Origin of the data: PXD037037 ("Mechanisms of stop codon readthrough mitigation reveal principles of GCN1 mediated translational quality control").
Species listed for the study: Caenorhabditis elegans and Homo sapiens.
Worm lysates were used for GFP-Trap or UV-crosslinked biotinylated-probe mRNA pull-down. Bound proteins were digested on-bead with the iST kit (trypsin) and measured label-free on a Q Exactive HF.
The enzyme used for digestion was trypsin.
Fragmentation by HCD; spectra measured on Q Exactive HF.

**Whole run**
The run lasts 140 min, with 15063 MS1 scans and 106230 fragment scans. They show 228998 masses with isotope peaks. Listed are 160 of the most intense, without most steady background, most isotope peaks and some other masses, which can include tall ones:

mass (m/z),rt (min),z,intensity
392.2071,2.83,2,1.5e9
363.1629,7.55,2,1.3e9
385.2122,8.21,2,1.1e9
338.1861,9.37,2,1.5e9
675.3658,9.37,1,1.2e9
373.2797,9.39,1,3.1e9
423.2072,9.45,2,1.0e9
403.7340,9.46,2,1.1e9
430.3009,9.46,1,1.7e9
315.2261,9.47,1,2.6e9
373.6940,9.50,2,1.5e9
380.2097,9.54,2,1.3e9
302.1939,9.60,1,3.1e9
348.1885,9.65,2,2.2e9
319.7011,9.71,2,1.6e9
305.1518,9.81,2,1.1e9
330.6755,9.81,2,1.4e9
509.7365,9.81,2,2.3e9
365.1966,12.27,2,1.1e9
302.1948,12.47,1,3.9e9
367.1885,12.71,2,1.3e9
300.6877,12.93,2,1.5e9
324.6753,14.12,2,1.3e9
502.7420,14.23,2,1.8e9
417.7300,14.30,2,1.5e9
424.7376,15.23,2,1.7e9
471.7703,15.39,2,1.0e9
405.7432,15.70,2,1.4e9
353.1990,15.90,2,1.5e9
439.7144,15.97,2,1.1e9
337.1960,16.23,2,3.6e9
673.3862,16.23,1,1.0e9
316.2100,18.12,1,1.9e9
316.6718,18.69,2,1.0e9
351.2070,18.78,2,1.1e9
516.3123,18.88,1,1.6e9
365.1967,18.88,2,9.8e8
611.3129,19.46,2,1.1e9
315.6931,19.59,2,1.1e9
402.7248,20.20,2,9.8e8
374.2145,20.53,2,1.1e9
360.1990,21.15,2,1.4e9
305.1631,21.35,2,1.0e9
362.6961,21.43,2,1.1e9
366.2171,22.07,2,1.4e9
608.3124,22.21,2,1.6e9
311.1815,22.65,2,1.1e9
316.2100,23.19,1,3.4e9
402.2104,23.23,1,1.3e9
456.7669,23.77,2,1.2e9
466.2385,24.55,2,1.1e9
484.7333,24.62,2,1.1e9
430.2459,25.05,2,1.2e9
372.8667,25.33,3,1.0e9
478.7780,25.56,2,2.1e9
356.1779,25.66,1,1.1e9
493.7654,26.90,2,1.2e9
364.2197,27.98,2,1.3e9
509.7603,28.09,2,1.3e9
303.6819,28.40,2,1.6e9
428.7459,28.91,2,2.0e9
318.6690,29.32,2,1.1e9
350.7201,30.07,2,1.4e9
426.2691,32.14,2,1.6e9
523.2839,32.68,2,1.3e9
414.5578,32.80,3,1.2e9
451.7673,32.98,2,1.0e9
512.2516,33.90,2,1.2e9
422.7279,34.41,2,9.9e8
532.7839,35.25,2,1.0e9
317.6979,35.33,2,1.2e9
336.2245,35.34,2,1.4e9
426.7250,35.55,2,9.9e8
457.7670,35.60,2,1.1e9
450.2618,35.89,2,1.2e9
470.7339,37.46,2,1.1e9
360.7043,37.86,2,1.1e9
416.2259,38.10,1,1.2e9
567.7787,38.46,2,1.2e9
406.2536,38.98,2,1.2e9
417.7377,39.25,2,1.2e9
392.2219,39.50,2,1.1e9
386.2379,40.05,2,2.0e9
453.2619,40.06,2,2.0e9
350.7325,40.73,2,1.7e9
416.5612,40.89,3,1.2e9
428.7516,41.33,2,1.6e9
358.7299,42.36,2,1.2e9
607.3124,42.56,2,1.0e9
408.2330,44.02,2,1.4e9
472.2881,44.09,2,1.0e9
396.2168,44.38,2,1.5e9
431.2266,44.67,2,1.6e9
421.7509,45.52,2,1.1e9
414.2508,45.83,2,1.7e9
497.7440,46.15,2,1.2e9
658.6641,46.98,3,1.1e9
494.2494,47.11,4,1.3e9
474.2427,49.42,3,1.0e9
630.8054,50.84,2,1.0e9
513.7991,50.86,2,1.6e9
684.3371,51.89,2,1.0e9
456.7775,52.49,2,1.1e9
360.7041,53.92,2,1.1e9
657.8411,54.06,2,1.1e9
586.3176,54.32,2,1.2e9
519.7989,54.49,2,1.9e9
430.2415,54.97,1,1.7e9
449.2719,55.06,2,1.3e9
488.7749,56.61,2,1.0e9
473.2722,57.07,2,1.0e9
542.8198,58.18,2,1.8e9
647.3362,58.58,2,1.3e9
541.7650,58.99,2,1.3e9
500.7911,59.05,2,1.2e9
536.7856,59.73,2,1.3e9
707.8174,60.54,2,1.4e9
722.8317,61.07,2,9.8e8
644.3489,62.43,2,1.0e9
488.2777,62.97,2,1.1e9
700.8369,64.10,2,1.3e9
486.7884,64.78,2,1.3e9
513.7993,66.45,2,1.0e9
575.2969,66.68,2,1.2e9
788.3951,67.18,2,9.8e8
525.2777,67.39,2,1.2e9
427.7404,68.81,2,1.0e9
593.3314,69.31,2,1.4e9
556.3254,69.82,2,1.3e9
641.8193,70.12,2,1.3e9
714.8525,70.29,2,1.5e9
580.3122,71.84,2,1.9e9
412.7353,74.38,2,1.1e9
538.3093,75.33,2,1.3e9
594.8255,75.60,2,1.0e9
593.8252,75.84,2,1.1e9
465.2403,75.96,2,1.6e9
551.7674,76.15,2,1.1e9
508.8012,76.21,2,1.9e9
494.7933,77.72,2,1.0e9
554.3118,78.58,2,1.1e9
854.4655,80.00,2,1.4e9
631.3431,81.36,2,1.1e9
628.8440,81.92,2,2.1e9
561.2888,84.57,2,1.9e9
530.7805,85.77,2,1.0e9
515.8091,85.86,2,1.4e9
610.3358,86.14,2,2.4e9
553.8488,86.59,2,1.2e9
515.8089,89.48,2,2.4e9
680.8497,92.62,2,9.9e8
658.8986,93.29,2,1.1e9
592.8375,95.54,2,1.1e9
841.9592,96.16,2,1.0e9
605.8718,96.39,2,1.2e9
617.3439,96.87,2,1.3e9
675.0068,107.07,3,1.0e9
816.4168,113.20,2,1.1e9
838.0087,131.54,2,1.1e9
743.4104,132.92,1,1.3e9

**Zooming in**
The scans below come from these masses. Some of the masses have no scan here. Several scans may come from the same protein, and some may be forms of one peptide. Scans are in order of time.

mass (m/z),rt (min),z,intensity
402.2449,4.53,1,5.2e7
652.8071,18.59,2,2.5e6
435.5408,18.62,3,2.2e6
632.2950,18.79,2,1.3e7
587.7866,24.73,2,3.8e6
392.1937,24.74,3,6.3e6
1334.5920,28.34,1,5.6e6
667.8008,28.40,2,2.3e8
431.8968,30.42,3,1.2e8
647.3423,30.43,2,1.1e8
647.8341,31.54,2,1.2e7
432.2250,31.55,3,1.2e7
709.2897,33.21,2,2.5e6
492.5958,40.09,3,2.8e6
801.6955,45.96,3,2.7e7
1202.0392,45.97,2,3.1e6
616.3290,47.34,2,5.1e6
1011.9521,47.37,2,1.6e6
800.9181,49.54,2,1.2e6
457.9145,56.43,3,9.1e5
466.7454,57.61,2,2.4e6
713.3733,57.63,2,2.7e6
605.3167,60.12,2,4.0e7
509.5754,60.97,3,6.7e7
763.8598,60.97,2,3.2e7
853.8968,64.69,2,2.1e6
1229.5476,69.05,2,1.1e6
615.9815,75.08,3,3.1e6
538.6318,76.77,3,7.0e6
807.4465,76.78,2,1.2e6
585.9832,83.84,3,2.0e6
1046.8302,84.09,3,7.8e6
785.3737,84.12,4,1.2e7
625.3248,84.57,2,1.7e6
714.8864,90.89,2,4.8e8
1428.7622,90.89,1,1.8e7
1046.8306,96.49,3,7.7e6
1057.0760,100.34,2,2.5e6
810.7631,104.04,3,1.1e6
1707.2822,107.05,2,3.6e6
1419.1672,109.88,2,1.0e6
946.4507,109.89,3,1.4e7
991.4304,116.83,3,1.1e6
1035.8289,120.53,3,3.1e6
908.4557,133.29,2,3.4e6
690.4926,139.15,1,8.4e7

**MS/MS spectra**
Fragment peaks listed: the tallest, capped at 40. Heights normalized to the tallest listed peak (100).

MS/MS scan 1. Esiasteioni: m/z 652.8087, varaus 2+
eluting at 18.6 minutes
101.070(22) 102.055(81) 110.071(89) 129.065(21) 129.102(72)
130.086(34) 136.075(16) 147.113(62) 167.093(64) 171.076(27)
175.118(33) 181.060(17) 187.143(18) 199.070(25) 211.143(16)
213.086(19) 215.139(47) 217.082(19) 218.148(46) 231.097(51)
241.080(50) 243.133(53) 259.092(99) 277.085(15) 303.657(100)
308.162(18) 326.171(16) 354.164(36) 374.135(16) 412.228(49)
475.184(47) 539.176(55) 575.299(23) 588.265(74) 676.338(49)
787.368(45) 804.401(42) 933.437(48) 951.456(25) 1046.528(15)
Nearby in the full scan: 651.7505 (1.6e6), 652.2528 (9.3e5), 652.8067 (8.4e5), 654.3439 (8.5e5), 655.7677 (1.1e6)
Explained peaks:
259.092 b2
110.071 imm H
102.055 a1
129.102 y1-H2O
147.113 y1
243.133 internal EL
231.097 a2
241.080 b2-H2O
676.338 y5
412.228 y3
933.437 y7
215.139 internal EL-CO
218.148 y2
787.368 y6-NH3
804.401 y6
354.164 b3-H2O
130.086 y1-NH3
575.299 y4
101.070 imm Q
136.075 imm Y
1046.528 y8
Possible identities:
- EELEQTYH[Carbamidomethyl]AK [90%]

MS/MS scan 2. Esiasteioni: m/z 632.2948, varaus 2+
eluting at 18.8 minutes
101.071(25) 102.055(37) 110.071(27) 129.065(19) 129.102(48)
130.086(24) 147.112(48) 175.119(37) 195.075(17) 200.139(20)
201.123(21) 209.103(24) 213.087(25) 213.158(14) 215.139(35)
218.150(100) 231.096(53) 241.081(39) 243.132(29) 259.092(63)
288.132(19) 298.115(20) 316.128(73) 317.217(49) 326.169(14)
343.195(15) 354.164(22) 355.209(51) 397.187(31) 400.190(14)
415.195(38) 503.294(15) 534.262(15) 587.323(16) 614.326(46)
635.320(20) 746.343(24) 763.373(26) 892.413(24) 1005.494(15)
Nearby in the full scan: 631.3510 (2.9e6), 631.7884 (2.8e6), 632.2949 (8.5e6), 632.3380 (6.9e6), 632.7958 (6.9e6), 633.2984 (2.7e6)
Explained peaks:
218.150 y2
259.092 b2
231.096 a2
147.112 y1
129.102 y1-H2O
241.081 b2-H2O
102.055 a1
215.139 internal EL-CO
243.132 internal EL
110.071 imm H
763.373 y6
101.071 imm Q
130.086 y1-NH3
746.343 y6-NH3
892.413 y7
354.164 b3-H2O
201.123 y2-NH3
635.320 y5
200.139 y2-H2O
1005.494 y8
534.262 y4
Possible identities:
- EELEQTYH[Oxidation]AK [30%]

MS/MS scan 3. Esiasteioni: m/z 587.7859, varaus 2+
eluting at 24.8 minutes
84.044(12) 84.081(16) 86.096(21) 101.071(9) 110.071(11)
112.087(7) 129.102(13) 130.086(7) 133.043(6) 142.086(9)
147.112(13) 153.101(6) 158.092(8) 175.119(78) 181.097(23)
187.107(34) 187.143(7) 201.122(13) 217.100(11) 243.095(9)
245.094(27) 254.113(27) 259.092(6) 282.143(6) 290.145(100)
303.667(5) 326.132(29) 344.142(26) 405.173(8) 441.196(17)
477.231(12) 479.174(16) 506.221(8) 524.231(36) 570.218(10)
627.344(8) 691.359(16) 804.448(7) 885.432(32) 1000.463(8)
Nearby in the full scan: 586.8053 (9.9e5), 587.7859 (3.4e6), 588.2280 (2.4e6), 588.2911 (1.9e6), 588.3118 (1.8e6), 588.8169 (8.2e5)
Explained peaks:
290.145 y2
175.119 y1
885.432 b7
86.096 imm L/I
84.044 imm E-H2O
158.092 y1-NH3
405.173 y3
1000.463 b8
112.087 imm R-NH3
259.092 b2
Possible identities:
- EELRELN[Deamidated]DR [99%]

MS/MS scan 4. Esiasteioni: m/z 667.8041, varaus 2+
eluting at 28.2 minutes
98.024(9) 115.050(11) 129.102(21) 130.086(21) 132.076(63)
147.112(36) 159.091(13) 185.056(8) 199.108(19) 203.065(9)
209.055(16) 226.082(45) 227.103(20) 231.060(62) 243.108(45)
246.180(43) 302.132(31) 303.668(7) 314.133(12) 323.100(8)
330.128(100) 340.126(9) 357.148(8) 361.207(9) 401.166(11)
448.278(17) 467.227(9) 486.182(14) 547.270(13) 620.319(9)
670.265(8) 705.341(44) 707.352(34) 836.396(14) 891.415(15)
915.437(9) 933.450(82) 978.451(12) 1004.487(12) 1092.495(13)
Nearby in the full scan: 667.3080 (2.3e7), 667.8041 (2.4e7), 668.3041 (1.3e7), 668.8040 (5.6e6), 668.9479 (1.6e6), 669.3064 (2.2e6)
Explained peaks:
226.082 b2-NH3
243.108 b2
705.341 y7
246.180 y2
147.112 y1
130.086 y1-NH3
129.102 y1-H2O
891.415 y8
547.270 y5
159.091 imm W
1092.495 y10
978.451 y9
401.166 internal GEDV
340.126 b3-NH3
361.207 y3
357.148 b3
Possible identities:
- NQNSWGTGEDVK [90%]

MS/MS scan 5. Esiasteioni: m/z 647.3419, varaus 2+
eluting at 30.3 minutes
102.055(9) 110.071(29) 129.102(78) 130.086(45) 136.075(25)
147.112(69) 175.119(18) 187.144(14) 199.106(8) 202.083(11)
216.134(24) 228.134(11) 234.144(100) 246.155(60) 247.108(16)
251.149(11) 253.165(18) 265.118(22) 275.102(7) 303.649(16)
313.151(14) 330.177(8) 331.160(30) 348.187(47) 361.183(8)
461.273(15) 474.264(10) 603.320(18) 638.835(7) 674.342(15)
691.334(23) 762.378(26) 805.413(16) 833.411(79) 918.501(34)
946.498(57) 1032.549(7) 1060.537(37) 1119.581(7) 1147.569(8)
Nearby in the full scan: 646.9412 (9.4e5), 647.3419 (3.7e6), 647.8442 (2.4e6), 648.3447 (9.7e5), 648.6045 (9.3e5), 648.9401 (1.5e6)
Explained peaks:
234.144 y2
833.411 b7
129.102 y1-H2O
147.112 y1
946.498 b8
348.187 y3
130.086 y1-NH3
1060.537 b9
918.501 a8
331.160 y3-NH3
762.378 b6
136.075 imm Y
216.134 y2-H2O
691.334 b5
253.165 b2-NH3
805.413 a7
461.273 y4
202.083 internal NS
228.134 internal LN
102.055 imm E
1147.569 b10
330.177 y3-H2O
638.835 p-NH3(2+)
1032.549 a9
1119.581 a10
Possible identities:
- LREYEAALNSK [99%]

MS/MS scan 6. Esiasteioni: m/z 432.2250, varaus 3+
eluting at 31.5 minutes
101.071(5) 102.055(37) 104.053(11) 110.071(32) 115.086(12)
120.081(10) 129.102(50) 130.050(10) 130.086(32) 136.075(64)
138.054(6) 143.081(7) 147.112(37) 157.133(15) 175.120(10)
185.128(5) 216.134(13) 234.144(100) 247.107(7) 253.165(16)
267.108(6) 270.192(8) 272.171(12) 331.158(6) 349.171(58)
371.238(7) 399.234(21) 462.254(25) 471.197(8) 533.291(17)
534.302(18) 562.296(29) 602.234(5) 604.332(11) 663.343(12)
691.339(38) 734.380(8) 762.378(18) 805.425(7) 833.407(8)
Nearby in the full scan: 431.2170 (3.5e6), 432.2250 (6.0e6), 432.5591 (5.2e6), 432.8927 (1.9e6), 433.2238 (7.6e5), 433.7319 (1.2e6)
Relative to scan 5, the neutral mass is about 0.98 Da heavier. The peaks in common include that scan's b5, b6, b7, y1 and y2. Shifted by that mass: scan 5's y3 to 349.171, y4 to 462.254.
Explained peaks:
234.144 y2
136.075 imm Y
349.171 y3
129.102 y1-H2O
691.339 b5
102.055 imm E
147.112 y1
130.086 y1-NH3
562.296 b4
462.254 y4
399.234 b3
534.302 a4
762.378 b6
533.291 y5
253.165 b2-NH3
157.133 internal AL-CO
216.134 y2-H2O
115.086 internal AA-CO
663.343 a5
604.332 y6
734.380 a6
833.407 b7
270.192 b2
143.081 internal AA
371.238 a3
331.158 y3-H2O
185.128 internal AL
Possible identities:
- LREYEAALN[Deamidated]SK [99%]

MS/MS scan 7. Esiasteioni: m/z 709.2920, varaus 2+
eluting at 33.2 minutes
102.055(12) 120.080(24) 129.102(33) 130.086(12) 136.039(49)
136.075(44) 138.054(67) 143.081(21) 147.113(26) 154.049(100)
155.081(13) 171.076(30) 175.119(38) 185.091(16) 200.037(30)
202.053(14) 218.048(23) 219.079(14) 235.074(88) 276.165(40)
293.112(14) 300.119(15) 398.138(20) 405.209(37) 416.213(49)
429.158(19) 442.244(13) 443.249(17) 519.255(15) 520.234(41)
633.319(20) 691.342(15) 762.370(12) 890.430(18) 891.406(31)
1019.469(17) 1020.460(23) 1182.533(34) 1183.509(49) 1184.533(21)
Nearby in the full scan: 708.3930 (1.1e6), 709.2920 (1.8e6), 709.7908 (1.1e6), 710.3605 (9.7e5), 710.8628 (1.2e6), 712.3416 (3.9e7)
Explained peaks:
235.074 b2
1183.509 y9
136.075 imm Y
520.234 y4
276.165 y2
175.119 y1
405.209 y3
891.406 y7
171.076 b2-CH4SO
1020.460 y8
633.319 y5
398.138 b3
762.370 y6
102.055 imm E
Possible identities:
- SM[Oxidation]YEEEIN[Deamidated]ETR [99%]

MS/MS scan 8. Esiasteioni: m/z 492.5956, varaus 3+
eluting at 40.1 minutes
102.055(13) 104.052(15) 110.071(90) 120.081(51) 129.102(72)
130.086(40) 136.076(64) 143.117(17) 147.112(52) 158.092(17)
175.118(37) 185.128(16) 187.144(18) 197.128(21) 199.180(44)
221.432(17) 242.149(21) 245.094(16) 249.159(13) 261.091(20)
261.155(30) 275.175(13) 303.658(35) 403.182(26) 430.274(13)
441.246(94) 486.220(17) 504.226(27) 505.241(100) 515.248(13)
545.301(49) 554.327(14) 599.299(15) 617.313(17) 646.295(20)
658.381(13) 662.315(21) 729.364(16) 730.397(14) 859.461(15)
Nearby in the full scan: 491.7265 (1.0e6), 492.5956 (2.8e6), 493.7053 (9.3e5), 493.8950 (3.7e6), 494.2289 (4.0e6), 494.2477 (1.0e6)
Explained peaks:
505.241 y5
441.246 y5-CH4SO
110.071 imm H
129.102 y1-H2O
147.112 y1
130.086 y1-NH3
261.155 y3
504.226 b5
403.182 b4
617.313 b6
486.220 b5-H2O
729.364 y7-NH3
104.052 imm M
599.299 b6-H2O
859.461 y8
730.397 b7
554.327 y6-CH4SO
Possible identities:
- HAGHTLLQIPM[Oxidation]GGK [99%]

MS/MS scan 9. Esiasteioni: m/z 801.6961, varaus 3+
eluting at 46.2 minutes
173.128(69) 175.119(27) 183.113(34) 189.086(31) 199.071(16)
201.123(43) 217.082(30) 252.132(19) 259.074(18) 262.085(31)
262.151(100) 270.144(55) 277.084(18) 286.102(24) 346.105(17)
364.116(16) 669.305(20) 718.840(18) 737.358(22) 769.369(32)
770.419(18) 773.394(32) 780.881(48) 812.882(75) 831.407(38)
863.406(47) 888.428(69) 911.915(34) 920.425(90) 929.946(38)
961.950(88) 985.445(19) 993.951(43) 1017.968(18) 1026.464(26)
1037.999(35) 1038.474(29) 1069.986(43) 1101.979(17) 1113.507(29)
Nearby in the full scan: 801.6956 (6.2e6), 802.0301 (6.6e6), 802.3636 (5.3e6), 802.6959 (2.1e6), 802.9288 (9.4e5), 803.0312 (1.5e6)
Explained peaks:
262.151 y2
920.425 y16(2+)
961.950 y17-CH4SO(2+)
812.882 y14(2+)
888.428 y16-CH4SO(2+)
173.128 a2
270.144 b3-H2O
780.881 y14-CH4SO(2+)
863.406 y15(2+)
993.951 y17(2+)
1069.986 y19-CH4SO(2+)
201.123 b2
831.407 y15-CH4SO(2+)
183.113 b2-H2O
911.915 y16-NH3(2+)
769.369 y13(2+)
262.085 internal M[Oxidation]N
189.086 internal TS
217.082 internal SE
175.119 y1
669.305 y11(2+)
985.445 y17-NH3(2+)
277.084 internal EM[Oxidation]
259.074 internal EM[Oxidation]-H2O
718.840 y12(2+)
346.105 internal SEM[Oxidation]-H2O
1101.979 y19(2+)
364.116 internal SEM[Oxidation]
199.071 internal SE-H2O
Possible identities:
- LSSEM[Oxidation]NTSTVNSAREELM[Oxidation]ESR [99%]

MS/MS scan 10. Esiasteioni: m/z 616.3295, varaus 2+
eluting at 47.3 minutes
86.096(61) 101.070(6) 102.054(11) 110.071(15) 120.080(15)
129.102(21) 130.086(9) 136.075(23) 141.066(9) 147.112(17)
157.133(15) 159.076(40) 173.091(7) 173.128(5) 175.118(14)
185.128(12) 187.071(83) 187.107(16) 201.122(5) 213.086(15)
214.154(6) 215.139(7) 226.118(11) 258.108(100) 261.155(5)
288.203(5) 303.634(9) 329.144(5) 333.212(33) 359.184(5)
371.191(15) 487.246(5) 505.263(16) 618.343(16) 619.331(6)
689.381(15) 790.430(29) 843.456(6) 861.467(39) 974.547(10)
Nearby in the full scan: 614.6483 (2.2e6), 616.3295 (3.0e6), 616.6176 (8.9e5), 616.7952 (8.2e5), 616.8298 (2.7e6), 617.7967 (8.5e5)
Explained peaks:
258.108 b3
187.071 b2
86.096 imm L/I
159.076 a2
861.467 y8
333.212 y2
790.430 y7
129.102 y1-H2O
147.112 y1
618.343 y5
505.263 y4
371.191 b4
157.133 internal AL-CO
689.381 y6
185.128 internal AL
974.547 y9
130.086 y1-NH3
173.091 internal AT
843.456 y8-H2O
487.246 y4-H2O
Possible identities:
- DAALATALGDK[Carboxymethyl]K [75%]

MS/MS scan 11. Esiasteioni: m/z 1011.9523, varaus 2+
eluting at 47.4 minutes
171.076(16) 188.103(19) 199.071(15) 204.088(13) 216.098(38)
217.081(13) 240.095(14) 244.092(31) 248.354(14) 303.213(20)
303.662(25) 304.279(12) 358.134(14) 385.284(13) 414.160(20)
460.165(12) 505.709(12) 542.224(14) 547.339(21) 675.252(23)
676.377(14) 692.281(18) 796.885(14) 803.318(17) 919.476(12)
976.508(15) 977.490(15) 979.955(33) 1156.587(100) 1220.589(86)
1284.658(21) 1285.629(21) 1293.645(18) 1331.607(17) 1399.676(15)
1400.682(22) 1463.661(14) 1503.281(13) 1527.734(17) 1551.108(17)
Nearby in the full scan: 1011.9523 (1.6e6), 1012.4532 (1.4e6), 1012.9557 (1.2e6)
Explained peaks:
1156.587 y10-CH4SO
1220.589 y10
216.098 b2
979.955 p-CH4SO(2+)
244.092 internal QD
675.252 b6
1400.682 y12-CH4SO iso1
547.339 y4
414.160 b4-H2O
303.213 y2
188.103 a2
803.318 b7
1527.734 y13-CH4SO
1331.607 y11-NH3
1399.676 y12-CH4SO
199.071 b2-NH3
976.508 y8
1463.661 y12
542.224 b5-H2O
676.377 y5
217.081 internal SE
919.476 y7
460.165 internal SEQD
Possible identities:
- NTSEQDQPM[Oxidation]GGWEMIRK [99%]

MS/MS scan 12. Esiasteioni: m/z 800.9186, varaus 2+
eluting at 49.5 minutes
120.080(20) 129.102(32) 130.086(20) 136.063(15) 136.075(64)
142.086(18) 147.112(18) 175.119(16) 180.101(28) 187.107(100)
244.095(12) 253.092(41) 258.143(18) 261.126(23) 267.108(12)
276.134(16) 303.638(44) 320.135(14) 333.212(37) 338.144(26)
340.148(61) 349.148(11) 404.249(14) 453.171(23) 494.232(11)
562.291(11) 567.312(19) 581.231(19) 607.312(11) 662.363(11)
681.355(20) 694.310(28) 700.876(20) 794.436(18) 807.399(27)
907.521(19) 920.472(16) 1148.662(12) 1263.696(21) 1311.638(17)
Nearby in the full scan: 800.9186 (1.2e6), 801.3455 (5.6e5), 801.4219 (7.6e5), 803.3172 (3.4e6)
Explained peaks:
136.075 imm Y
253.092 internal HD
333.212 y2
129.102 y1-H2O
694.310 b6
807.399 b7
338.144 b3
453.171 b4
1263.696 y10
700.876 y11(2+)
681.355 y5
130.086 y1-NH3
567.312 y4
581.231 b5
907.521 y7
147.112 y1
794.436 y6
258.143 internal AK[Carboxymethyl]
920.472 b8
404.249 y3
320.135 b3-H2O
1148.662 y9
267.108 internal EH
349.148 internal NYA
494.232 internal HDQL
Possible identities:
- AEHDQLLLNYAK[Carboxymethyl]K [75%]

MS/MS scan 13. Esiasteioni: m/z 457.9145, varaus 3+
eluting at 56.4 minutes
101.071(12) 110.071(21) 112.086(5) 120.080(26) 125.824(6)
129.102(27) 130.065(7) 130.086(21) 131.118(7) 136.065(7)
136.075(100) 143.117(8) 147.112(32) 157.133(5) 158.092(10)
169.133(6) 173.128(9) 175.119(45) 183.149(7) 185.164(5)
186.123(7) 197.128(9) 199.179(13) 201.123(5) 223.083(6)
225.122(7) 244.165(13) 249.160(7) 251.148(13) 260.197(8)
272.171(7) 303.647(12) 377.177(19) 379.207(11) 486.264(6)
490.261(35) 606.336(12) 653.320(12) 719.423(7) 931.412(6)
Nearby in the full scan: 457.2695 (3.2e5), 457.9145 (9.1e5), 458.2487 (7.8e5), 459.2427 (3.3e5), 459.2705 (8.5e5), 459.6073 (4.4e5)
Explained peaks:
136.075 imm Y
175.119 y1
490.261 y4
110.071 imm H
377.177 y3
251.148 b2
653.320 y5
606.336 b5
101.071 imm Q
379.207 b3
158.092 y1-NH3
173.128 internal LS-CO
719.423 b6
112.086 imm R-NH3
201.123 internal LS
Possible identities:
- LHQINIYLSDR [99%]

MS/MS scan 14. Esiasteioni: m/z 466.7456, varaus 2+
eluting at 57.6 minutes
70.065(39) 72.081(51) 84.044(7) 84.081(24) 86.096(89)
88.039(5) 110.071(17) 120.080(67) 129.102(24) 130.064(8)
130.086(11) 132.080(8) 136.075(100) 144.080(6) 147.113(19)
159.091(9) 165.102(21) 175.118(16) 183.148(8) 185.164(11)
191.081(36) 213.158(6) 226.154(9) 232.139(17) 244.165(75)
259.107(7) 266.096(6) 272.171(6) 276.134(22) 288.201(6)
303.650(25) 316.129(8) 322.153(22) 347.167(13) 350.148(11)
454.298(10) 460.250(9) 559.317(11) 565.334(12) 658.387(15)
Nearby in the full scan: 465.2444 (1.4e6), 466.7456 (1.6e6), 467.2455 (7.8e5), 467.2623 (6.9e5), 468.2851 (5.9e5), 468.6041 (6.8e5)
Explained peaks:
136.075 imm Y
86.096 imm L/I
244.165 y2
70.065 imm P
84.081 imm K-NH3
129.102 y1-H2O
322.153 a2
147.113 y1
565.334 y5-H2O
350.148 b2
130.086 y1-NH3
454.298 y4
226.154 y2-H2O
159.091 imm W
316.129 internal WE
84.044 imm E-H2O
Possible identities:
- YWEPIPK [98%]

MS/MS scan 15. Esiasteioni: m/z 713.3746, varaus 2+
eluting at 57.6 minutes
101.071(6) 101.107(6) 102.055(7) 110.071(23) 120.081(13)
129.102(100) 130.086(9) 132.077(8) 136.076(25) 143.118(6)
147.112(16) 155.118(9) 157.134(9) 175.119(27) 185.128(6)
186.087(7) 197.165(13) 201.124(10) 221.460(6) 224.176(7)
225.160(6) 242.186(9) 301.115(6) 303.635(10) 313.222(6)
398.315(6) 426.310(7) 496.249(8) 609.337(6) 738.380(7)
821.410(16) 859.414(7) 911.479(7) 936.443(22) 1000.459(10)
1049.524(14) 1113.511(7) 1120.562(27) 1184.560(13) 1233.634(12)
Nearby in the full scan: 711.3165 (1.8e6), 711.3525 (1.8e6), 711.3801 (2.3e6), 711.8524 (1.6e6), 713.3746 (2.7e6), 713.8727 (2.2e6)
Explained peaks:
175.119 y1
1120.562 y10-CH4SO
136.076 imm Y
936.443 y8-CH4SO
821.410 y7-CH4SO
1049.524 y9-CH4SO
1184.560 y10
1233.634 b11-H2O
1000.459 y8
242.186 b2
496.249 y4
102.055 imm E
224.176 b2-H2O
738.380 y6
426.310 b4
1113.511 y9
609.337 y5
313.222 b3
101.107 a1
398.315 a4
225.160 b2-NH3
Possible identities:
- KLALDM[Oxidation]EISAYR [99%]

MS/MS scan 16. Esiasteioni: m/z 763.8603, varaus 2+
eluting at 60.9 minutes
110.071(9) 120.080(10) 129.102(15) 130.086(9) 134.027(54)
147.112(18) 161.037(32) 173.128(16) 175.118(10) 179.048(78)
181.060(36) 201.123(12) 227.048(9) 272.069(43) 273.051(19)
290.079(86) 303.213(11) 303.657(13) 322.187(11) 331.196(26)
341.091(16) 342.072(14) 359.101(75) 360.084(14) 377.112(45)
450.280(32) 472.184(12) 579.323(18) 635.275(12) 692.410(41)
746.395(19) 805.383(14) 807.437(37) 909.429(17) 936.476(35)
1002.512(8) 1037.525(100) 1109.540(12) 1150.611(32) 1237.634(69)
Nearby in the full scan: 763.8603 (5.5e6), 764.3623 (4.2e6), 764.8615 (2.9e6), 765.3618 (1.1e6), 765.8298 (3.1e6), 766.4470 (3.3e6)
Explained peaks:
1037.525 y8
290.079 b2
359.101 b3-H2O
1237.634 y10
377.112 b3
272.069 b2-H2O
692.410 y5
807.437 y6
936.476 y7
450.280 y3
1150.611 y9
273.051 b2-NH3
147.112 y1
579.323 y4
173.128 internal SL-CO
129.102 y1-H2O
360.084 b3-NH3
472.184 b4-H2O
201.123 internal SL
303.213 y2
120.080 imm F
130.086 y1-NH3
Possible identities:
- C[Carbamidomethyl]Q[Deamidated]SLTEDLEFRK [99%]

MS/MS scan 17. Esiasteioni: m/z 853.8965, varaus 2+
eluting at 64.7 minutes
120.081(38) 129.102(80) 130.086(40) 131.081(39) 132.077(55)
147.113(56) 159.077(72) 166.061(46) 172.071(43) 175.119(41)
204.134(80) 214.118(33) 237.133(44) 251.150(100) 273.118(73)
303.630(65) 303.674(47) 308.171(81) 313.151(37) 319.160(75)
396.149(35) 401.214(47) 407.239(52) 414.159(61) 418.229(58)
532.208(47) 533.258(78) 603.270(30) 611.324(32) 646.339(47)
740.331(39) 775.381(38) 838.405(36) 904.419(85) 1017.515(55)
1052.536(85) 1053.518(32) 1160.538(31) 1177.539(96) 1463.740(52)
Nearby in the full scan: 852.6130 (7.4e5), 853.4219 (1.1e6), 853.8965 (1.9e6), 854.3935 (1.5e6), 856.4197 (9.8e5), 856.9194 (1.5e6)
Explained peaks:
1177.539 y10
904.419 y8
129.102 y1-H2O
204.134 y2
533.258 y5
319.160 y3
273.118 internal TGN
159.077 b2
414.159 b5-NH3
418.229 y4
147.113 y1
1017.515 y9
532.208 internal C[Carbamidomethyl]IEE
646.339 y6
172.071 internal GN
130.086 y1-NH3
131.081 a2
775.381 y7
214.118 internal NV
Possible identities:
- SATGNVC[Carbamidomethyl]IEEIDVDGK [99%]

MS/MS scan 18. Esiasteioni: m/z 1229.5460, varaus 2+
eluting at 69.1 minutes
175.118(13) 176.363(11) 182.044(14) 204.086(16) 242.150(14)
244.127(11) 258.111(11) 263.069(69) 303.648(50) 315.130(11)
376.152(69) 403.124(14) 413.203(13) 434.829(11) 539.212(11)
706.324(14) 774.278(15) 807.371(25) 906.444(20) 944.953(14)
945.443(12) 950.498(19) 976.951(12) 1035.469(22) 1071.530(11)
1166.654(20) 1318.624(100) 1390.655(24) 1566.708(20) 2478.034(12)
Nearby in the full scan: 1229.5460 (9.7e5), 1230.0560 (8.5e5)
Explained peaks:
1318.624 y12
376.152 b3
263.069 b2
807.371 y7
1035.469 y9
906.444 y8
706.324 y6
413.203 internal PSVE
539.212 b4
315.130 internal AQD
Possible identities:
- DM[Oxidation]LYSAQDQAPSVEVTDEDTVK as its M+1 isotope [75%]
- DM[Oxidation]LYSAQDQ[Deamidated]APSVEVTDEDTVK [5%]
- DM[Oxidation]LYSAQ[Deamidated]DQAPSVEVTDEDTVK [5%]

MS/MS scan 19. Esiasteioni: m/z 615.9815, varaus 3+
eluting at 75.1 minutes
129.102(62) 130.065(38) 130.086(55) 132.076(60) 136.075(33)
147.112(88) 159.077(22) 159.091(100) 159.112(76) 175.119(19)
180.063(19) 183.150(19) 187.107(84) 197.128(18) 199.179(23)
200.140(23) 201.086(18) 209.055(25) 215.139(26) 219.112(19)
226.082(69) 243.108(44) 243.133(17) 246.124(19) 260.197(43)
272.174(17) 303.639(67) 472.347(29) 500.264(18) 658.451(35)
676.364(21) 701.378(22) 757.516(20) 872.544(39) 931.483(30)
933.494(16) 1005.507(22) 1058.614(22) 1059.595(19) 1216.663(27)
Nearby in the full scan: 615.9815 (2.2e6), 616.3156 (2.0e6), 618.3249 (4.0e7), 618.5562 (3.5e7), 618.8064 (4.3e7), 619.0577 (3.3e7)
Relative to scan 4, the neutral mass is about 511.33 Da heavier. Shared peaks include that scan's b2 and y1. Moved by the same mass: that scan's y2 to 757.516 (y6 here), y3 to 872.544 (y7 here), y5 to 1058.614 (y9 here), y7 to 1216.663 (y11 here).
Explained peaks:
159.091 imm W
147.112 y1
226.082 b2-NH3
129.102 y1-H2O
130.086 y1-NH3
243.108 b2
260.197 y2
872.544 y7
658.451 y5
472.347 y4
1216.663 y11
1058.614 y9
159.077 internal GT
757.516 y6
Possible identities:
- NQNSWGTGEDVK[Carboxymethyl]VILK [75%]

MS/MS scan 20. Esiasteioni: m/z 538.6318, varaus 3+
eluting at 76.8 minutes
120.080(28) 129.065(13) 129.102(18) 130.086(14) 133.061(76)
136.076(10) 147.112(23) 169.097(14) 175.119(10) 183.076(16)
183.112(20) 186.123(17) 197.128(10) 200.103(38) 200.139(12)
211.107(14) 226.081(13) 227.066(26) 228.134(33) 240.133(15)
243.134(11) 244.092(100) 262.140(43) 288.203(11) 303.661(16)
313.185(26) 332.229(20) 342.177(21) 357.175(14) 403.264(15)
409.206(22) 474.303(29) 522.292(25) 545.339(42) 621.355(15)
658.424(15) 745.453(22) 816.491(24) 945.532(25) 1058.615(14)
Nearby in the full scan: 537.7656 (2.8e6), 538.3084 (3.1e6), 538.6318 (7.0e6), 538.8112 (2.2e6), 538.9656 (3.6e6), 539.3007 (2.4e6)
Explained peaks:
244.092 b2
545.339 y5
200.103 internal AQ
474.303 y4
227.066 b2-NH3
313.185 internal QIA
945.532 y9
816.491 y8
147.112 y1
745.453 y7
332.229 y2
129.102 y1-H2O
658.424 y6
403.264 y3
357.175 b3
1058.615 y10
130.086 y1-NH3
226.081 b2-H2O
243.134 internal LE
Possible identities:
- DQIAQLEASLAAAK[Carbamidomethyl]K [90%]

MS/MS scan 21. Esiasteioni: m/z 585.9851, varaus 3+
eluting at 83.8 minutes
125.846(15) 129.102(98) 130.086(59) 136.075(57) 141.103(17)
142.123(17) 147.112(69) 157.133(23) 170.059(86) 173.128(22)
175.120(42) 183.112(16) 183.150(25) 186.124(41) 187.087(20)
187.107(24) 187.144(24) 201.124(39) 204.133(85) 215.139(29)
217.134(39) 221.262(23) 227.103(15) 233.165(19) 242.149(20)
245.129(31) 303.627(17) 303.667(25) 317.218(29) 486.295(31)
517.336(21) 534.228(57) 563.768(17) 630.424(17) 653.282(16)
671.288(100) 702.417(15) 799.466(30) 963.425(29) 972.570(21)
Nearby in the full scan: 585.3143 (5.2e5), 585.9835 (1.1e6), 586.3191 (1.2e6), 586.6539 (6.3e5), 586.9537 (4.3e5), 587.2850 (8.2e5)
Explained peaks:
671.288 b5
129.102 y1-H2O
204.133 y2
147.112 y1
130.086 y1-NH3
534.228 b4
186.124 y2-H2O
317.218 y3
187.107 y2-NH3
517.336 y5
972.570 y9
630.424 y6
563.768 b9(2+)
653.282 b5-H2O
Possible identities:
- RDFN[Deamidated]HINVELSLLGK [90%]

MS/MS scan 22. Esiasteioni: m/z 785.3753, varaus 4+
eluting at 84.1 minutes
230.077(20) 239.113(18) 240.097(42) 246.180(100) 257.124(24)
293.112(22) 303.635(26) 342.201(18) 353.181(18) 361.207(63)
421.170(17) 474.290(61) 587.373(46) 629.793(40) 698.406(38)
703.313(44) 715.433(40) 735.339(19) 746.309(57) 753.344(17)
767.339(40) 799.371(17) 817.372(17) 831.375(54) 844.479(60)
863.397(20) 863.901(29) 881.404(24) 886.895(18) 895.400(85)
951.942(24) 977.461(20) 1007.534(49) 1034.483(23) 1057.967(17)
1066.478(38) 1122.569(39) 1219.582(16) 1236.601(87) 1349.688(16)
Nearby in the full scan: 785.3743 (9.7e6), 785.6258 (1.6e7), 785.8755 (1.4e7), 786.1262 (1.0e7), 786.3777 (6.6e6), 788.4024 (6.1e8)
Explained peaks:
246.180 y2
1236.601 y10
895.400 b14(2+)
361.207 y3
474.290 y4
844.479 y7
746.309 b6
831.375 b13(2+)
1007.534 y8
587.373 y5
703.313 b11(2+)
767.339 b12(2+)
715.433 y6
629.793 b10(2+)
1122.569 y9
698.406 y6-NH3
1066.478 b17(2+)
257.124 internal QQ
951.942 b15(2+)
293.112 internal YE
230.077 internal ND
886.895 b14-NH3(2+)
342.201 internal LLD
421.170 internal YEQ
1057.967 b17-NH3(2+)
1349.688 y11
1219.582 y10-NH3
Possible identities:
- EREMAEIRDQM[Oxidation]QQQLNDYEQLLDVK [99%]

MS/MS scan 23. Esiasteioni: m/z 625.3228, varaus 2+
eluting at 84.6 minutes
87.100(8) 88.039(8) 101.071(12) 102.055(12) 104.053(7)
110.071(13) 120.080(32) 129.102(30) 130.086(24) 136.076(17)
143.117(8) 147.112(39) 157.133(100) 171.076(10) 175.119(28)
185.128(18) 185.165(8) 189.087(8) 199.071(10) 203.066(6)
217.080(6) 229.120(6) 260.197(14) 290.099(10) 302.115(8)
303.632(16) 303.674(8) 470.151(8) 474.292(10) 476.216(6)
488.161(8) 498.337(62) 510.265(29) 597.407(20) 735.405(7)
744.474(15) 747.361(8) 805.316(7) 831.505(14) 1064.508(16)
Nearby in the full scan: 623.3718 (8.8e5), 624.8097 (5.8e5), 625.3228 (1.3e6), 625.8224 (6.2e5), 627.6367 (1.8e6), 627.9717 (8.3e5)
Explained peaks:
498.337 y4
120.080 imm F
175.119 y1
597.407 y5
744.474 y6
831.505 y7
102.055 a1
199.071 b2-H2O
290.099 internal SSD
189.087 a2
488.161 b5-H2O
88.039 imm D
217.080 b2
Possible identities:
- ESSDSFVPLLR [99%]

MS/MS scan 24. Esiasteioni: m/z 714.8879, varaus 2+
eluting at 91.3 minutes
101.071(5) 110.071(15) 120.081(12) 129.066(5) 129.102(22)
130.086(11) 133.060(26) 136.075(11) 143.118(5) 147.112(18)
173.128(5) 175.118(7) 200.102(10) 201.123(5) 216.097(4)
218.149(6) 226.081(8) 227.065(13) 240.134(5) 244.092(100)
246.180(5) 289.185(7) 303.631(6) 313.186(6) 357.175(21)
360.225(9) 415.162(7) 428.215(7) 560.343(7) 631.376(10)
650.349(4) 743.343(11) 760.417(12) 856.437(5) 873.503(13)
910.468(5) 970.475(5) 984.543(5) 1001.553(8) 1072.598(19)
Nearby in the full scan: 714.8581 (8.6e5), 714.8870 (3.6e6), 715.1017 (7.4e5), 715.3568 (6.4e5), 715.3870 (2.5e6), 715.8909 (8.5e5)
Against scan 20, this peptide measures about 185.11 Da lighter. Recurring here: scan 20's b2, b3 and y1. Shifted by that mass: that scan's y3 to 218.149 (y2 here), y4 to 289.185 (y3 here), y5 to 360.225 (y4 here), y7 to 560.343 (y6 here), y8 to 631.376 (y7 here).
Explained peaks:
244.092 b2
129.102 y1-H2O
357.175 b3
1072.598 y11
147.112 y1
227.065 b2-NH3
873.503 y9
760.417 y8
130.086 y1-NH3
631.376 y7
200.102 internal AQ
360.225 y4
226.081 b2-H2O
1001.553 y10
428.215 b4
560.343 y6
289.185 y3
313.186 internal QIA
218.149 y2
101.071 imm Q
201.123 y2-NH3
984.543 y10-NH3
216.097 a2
Possible identities:
- DQIAQLEASLAAAK [99%]

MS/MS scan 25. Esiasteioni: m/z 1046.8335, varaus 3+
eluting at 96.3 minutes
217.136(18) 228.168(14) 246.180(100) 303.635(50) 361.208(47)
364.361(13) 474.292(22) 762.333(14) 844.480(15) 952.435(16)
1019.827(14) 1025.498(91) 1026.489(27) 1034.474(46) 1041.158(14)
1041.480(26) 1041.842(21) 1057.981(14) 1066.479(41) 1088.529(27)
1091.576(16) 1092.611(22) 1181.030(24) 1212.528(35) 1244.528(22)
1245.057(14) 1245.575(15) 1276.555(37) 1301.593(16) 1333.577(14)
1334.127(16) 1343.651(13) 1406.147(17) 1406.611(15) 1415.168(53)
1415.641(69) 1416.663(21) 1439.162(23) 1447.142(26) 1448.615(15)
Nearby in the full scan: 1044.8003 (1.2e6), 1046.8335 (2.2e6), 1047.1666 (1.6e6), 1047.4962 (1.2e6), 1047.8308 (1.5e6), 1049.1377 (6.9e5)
Same neutral mass as scan 22, in a different charge state, but 12 min later. Recurring here: scan 22's b17(2+), y2, y3, y4 and y7.
Explained peaks:
246.180 y2
1025.498 p-CH4SO(3+)
361.208 y3
1066.479 b17(2+)
1276.555 b20(2+)
1212.528 b19(2+)
1447.142 b23(2+)
474.292 y4
844.480 y7
1041.158 p-NH3(3+)
228.168 y2-H2O
Possible identities:
- EREMAEIRDQM[Oxidation]QQQLNDYEQLLDVK [55%]
- EREM[Oxidation]AEIRDQMQQQLNDYEQLLDVK [30%]

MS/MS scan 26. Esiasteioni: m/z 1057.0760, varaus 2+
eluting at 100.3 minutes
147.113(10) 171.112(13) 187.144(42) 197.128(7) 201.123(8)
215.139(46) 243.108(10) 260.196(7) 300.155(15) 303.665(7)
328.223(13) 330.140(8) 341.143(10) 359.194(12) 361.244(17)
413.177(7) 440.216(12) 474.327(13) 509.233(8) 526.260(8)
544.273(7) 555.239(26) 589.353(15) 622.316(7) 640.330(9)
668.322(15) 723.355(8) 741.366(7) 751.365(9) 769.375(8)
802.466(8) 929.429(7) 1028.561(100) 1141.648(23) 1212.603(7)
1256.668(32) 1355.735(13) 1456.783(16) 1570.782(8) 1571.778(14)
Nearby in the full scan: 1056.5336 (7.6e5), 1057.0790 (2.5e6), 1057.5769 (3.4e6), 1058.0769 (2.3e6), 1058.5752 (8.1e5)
Explained peaks:
1028.561 y9
215.139 b2
187.144 a2
1256.668 y11
555.239 internal PENVD
1141.648 y10
361.244 y3
1456.783 y13
589.353 y5
668.322 internal PENVDI
1355.735 y12
474.327 y4
328.223 b3
440.216 internal PENV
341.143 internal PEN
147.113 y1
243.108 internal NQ
640.330 b6-NH3
330.140 internal SNQ
201.123 internal LS
802.466 y7
197.128 b2-H2O
260.196 y2
Possible identities:
- TILSNQTVDIPENVDITLK [90%]

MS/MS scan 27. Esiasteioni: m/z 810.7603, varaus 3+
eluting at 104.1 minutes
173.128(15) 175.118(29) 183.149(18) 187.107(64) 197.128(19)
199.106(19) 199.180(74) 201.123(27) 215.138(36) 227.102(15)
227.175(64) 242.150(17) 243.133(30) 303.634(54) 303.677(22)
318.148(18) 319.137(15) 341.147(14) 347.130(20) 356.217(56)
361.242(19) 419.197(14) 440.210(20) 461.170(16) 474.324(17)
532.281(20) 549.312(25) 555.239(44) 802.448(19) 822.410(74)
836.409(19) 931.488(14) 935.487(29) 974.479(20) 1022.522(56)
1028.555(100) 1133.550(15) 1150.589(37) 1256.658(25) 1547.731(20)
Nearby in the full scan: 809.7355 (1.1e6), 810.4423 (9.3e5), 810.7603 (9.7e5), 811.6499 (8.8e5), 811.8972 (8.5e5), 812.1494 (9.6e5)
Relative to scan 26, this peptide measures about 317.12 Da heavier. Recurring here: scan 26's y3, y4, y7, y9 and y11.
Explained peaks:
1028.555 y9
1256.658 y11
974.479 b8
532.281 b4
361.242 y3
802.448 y7
318.148 b2
474.324 y4
419.197 b3
931.488 y8
Possible identities:
- [Acetyl]-M[Oxidation]KTILSNQTVDIPENVDITLK [90%]

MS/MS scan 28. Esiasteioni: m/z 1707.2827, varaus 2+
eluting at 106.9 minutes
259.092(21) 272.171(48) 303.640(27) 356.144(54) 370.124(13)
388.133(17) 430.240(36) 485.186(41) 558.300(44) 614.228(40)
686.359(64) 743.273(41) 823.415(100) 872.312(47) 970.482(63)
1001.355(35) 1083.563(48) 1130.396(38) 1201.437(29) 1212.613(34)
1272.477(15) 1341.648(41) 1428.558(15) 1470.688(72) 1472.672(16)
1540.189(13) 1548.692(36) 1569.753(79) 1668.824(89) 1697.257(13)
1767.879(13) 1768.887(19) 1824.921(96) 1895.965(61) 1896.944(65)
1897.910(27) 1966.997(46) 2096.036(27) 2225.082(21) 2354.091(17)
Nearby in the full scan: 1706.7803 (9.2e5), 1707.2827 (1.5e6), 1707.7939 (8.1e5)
Explained peaks:
823.415 y7
1824.921 y16
1668.824 y14
1569.753 y13
1470.688 y12
686.359 y6
970.482 y8
1895.965 y17
356.144 internal PEE
1083.563 y9
272.171 y2
1966.997 y18
558.300 y5
485.186 internal PEEE
743.273 internal PEEEEE
1341.648 y11
614.228 internal PEEEE
430.240 y4
1548.692 y27(2+)
1212.613 y10
2096.036 y19
259.092 internal EE
2225.082 y20
1768.887 y15 iso1
388.133 internal EEE
2354.091 y21
1767.879 y15
1697.257 p-H2O(2+)
370.124 internal EEE-H2O
1540.189 y27-NH3(2+)
Possible identities:
- TTIPEEEEEEEEAAGVVVEEELFHQQGTPR as its M+2 isotope [99%]

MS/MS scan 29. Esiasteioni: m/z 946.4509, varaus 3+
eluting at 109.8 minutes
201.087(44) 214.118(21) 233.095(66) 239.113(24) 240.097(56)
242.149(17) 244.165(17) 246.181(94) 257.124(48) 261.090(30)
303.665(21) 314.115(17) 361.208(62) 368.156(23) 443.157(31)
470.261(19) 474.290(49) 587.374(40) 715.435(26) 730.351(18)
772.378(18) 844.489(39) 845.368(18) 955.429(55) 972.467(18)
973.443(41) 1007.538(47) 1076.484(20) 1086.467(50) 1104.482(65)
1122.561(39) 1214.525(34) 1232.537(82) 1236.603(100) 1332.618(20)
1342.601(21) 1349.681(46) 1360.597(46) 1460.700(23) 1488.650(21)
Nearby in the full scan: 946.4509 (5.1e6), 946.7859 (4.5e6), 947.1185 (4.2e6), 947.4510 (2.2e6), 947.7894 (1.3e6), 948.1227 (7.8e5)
Compared with scan 22, this peptide measures about 301.14 Da lighter. Shared peaks include scan 22's y4, y5, y6, y7, y8, y9, y10 and y11.
Explained peaks:
1236.603 y10
246.181 y2
1232.537 b10
233.095 a2
1104.482 b9
361.208 y3
955.429 b8-H2O
1086.467 b9-H2O
474.290 y4
257.124 internal QQ
1007.538 y8
1360.597 b11
1349.681 y11
201.087 internal AE
973.443 b8
587.374 y5
844.489 y7
1122.561 y9
1214.525 b10-H2O
443.157 b4-H2O
261.090 b2
715.435 y6
1460.700 y12-NH3
1488.650 b12
1342.601 b11-H2O
1076.484 a9
470.261 internal QLLD
845.368 b7
730.351 b6
242.149 internal QL
314.115 b3-H2O
Possible identities:
- EMAEIRDQMQQQLNDYEQLLDVK [99%]

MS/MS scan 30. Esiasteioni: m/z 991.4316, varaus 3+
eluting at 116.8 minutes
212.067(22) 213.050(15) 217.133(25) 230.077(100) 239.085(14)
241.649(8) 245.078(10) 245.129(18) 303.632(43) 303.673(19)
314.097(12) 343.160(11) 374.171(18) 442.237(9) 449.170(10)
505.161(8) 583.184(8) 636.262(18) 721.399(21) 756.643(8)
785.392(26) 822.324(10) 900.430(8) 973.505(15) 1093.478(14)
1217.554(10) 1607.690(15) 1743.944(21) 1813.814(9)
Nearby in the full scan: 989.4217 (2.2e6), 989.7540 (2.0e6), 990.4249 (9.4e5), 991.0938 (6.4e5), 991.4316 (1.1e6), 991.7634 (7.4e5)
Explained peaks:
230.077 b2
785.392 y7
212.067 b2-H2O
721.399 y7-CH4SO
636.262 internal PFEFD
374.171 internal PFE
213.050 b2-NH3
1607.690 y14
343.160 b3
442.237 y4
900.430 y8
Possible identities:
- DNIPFEFDADSLAFDMENDPVM[Oxidation]GTHK as its M+1 isotope [55%]

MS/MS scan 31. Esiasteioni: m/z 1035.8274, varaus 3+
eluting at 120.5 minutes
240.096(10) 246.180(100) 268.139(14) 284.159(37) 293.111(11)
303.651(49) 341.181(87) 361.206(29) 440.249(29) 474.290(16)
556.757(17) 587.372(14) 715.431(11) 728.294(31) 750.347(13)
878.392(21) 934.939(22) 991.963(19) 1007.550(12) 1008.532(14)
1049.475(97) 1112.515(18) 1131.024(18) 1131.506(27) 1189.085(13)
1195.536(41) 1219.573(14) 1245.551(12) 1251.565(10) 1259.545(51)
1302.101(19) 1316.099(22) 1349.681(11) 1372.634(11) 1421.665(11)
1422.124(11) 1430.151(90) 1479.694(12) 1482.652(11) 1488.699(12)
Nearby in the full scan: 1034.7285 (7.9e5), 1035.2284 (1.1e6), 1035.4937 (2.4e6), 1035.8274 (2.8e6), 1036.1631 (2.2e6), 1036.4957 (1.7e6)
Explained peaks: none
Possible identities: none found

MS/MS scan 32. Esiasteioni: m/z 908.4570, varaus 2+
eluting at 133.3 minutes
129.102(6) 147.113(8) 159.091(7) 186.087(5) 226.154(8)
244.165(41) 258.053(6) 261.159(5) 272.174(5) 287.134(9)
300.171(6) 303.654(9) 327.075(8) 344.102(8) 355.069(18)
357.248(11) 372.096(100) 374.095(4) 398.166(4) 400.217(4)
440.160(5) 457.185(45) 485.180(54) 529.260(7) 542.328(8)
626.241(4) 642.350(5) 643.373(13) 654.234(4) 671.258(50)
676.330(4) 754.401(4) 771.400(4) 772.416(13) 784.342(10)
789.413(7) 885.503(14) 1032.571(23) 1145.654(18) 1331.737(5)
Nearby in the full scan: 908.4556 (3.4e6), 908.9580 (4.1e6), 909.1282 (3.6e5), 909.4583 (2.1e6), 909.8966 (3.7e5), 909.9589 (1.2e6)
Explained peaks:
372.096 b3
485.180 b4
671.258 b5
457.185 a4
244.165 y2
1032.571 y9
1145.654 y10
355.069 b3-NH3
885.503 y8
772.416 y7
643.373 y6
357.248 y3
784.342 b6
287.134 internal TGQ
344.102 a3
542.328 y5
147.113 y1
226.154 y2-H2O
159.091 imm W
300.171 internal LW
258.053 b2
129.102 y1-H2O
1331.737 y11
272.174 internal LW-CO
186.087 internal GQ
261.159 internal LF
654.234 b5-NH3
400.217 internal TGQL
754.401 y7-H2O
Possible identities:
- C[Carbamidomethyl]N[Ammonia-loss]NLWLFLETGQLPK [45%]
- C[Carbamidomethyl]NN[Ammonia-loss]LWLFLETGQLPK [30%]

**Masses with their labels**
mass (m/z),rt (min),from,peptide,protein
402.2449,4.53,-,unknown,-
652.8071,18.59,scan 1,EELEQTYH[Carbamidomethyl]AK,LMNB1
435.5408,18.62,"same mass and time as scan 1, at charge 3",EELEQTYH[Carbamidomethyl]AK,LMNB1
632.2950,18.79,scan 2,EELEQTYH[Oxidation]AK (only a guess),"LMNB1, if the peptide is right"
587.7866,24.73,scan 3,EELRELN[Deamidated]DR,LMNB1 (or a close relative)
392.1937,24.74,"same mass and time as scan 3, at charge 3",EELRELN[Deamidated]DR,LMNB1 (or a close relative)
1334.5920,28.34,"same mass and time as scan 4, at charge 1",NQNSWGTGEDVK,LMNB1
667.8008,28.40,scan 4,NQNSWGTGEDVK,LMNB1
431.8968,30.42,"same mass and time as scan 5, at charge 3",LREYEAALNSK,LMNB1
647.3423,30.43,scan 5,LREYEAALNSK,LMNB1
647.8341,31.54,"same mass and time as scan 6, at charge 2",LREYEAALN[Deamidated]SK,LMNB1
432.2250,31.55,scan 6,LREYEAALN[Deamidated]SK,LMNB1
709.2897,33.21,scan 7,SM[Oxidation]YEEEIN[Deamidated]ETR,LMNB1
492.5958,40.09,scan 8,HAGHTLLQIPM[Oxidation]GGK,NOA1
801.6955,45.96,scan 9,LSSEM[Oxidation]NTSTVNSAREELM[Oxidation]ESR,LMNB1
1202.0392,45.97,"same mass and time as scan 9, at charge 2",LSSEM[Oxidation]NTSTVNSAREELM[Oxidation]ESR,LMNB1
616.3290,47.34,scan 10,DAALATALGDK[Carboxymethyl]K (uncertain),"LMNB1, if the peptide is right"
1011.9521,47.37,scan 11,NTSEQDQPM[Oxidation]GGWEMIRK,LMNB1
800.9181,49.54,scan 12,AEHDQLLLNYAK[Carboxymethyl]K (uncertain),"LMNB1, if the peptide is right"
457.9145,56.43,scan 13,LHQINIYLSDR,GALNT12
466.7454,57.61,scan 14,YWEPIPK,NRM
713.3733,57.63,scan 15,KLALDM[Oxidation]EISAYR,LMNB1
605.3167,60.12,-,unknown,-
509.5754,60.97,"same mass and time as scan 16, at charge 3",C[Carbamidomethyl]Q[Deamidated]SLTEDLEFRK,LMNB1
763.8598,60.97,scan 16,C[Carbamidomethyl]Q[Deamidated]SLTEDLEFRK,LMNB1
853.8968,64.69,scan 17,SATGNVC[Carbamidomethyl]IEEIDVDGK,LMNB1
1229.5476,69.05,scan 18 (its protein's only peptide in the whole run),DM[Oxidation]LYSAQDQAPSVEVTDEDTVK as its M+1 isotope (uncertain),XPR1 (rests on one peptide)
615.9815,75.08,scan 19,NQNSWGTGEDVK[Carboxymethyl]VILK (uncertain),"LMNB1, if the peptide is right"
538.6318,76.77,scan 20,DQIAQLEASLAAAK[Carbamidomethyl]K,LMNB1
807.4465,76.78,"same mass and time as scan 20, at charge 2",DQIAQLEASLAAAK[Carbamidomethyl]K,LMNB1
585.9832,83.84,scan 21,RDFN[Deamidated]HINVELSLLGK,RPL9
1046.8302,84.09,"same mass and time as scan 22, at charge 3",EREMAEIRDQM[Oxidation]QQQLNDYEQLLDVK,LMNB1
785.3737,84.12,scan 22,EREMAEIRDQM[Oxidation]QQQLNDYEQLLDVK,LMNB1
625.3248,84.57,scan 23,ESSDSFVPLLR,GALNT12
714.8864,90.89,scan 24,DQIAQLEASLAAAK,LMNB1
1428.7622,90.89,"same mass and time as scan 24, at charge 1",DQIAQLEASLAAAK,LMNB1
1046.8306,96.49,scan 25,EREMAEIRDQM[Oxidation]QQQLNDYEQLLDVK (site uncertain),LMNB1
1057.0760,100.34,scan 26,TILSNQTVDIPENVDITLK,RPL9
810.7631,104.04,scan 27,[Acetyl]-M[Oxidation]KTILSNQTVDIPENVDITLK,RPL9
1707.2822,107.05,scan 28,TTIPEEEEEEEEAAGVVVEEELFHQQGTPR as its M+2 isotope,LMNB1
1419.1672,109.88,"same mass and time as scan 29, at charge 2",EMAEIRDQMQQQLNDYEQLLDVK,LMNB1
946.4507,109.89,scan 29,EMAEIRDQMQQQLNDYEQLLDVK,LMNB1
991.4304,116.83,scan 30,DNIPFEFDADSLAFDMENDPVM[Oxidation]GTHK as its M+1 isotope (uncertain),"NOA1, if the peptide is right"
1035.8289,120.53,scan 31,unknown,-
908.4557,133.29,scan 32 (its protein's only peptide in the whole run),C[Carbamidomethyl]N[Ammonia-loss]NLWLFLETGQLPK (only a guess),"TMEM141, if the peptide is right (rests on one peptide)"
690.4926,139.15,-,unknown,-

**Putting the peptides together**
- Scans 1, 3, 4, 5, 6, 7, 9, 11, 15, 16, 17, 20, 22, 24, 25, 28 and 29: 15 peptides of Lamin-B1 (LMNB1, P20700, Homo sapiens). These scans cover residues 34-42, 135-145, 168-182, 198-220, 262-271, 277-297, 343-378, 437-452, 458-474, 517-528 and 548-577 of its 586 residues. 1 of the peptides could also come from a close relative. Scans 2, 10, 12 and 19 may belong here too.
- Scans 13 and 23: 2 peptides of Polypeptide N-acetylgalactosaminyltransferase 12 (GALNT12, Q8IXK2, Homo sapiens). These scans cover residues 100-110 and 554-564 of its 581 residues.
- Scans 21, 26 and 27: 3 peptides of Large ribosomal subunit protein uL6 (RPL9, P32969, Homo sapiens). These scans cover residues 1-21 and 36-50 of its 192 residues.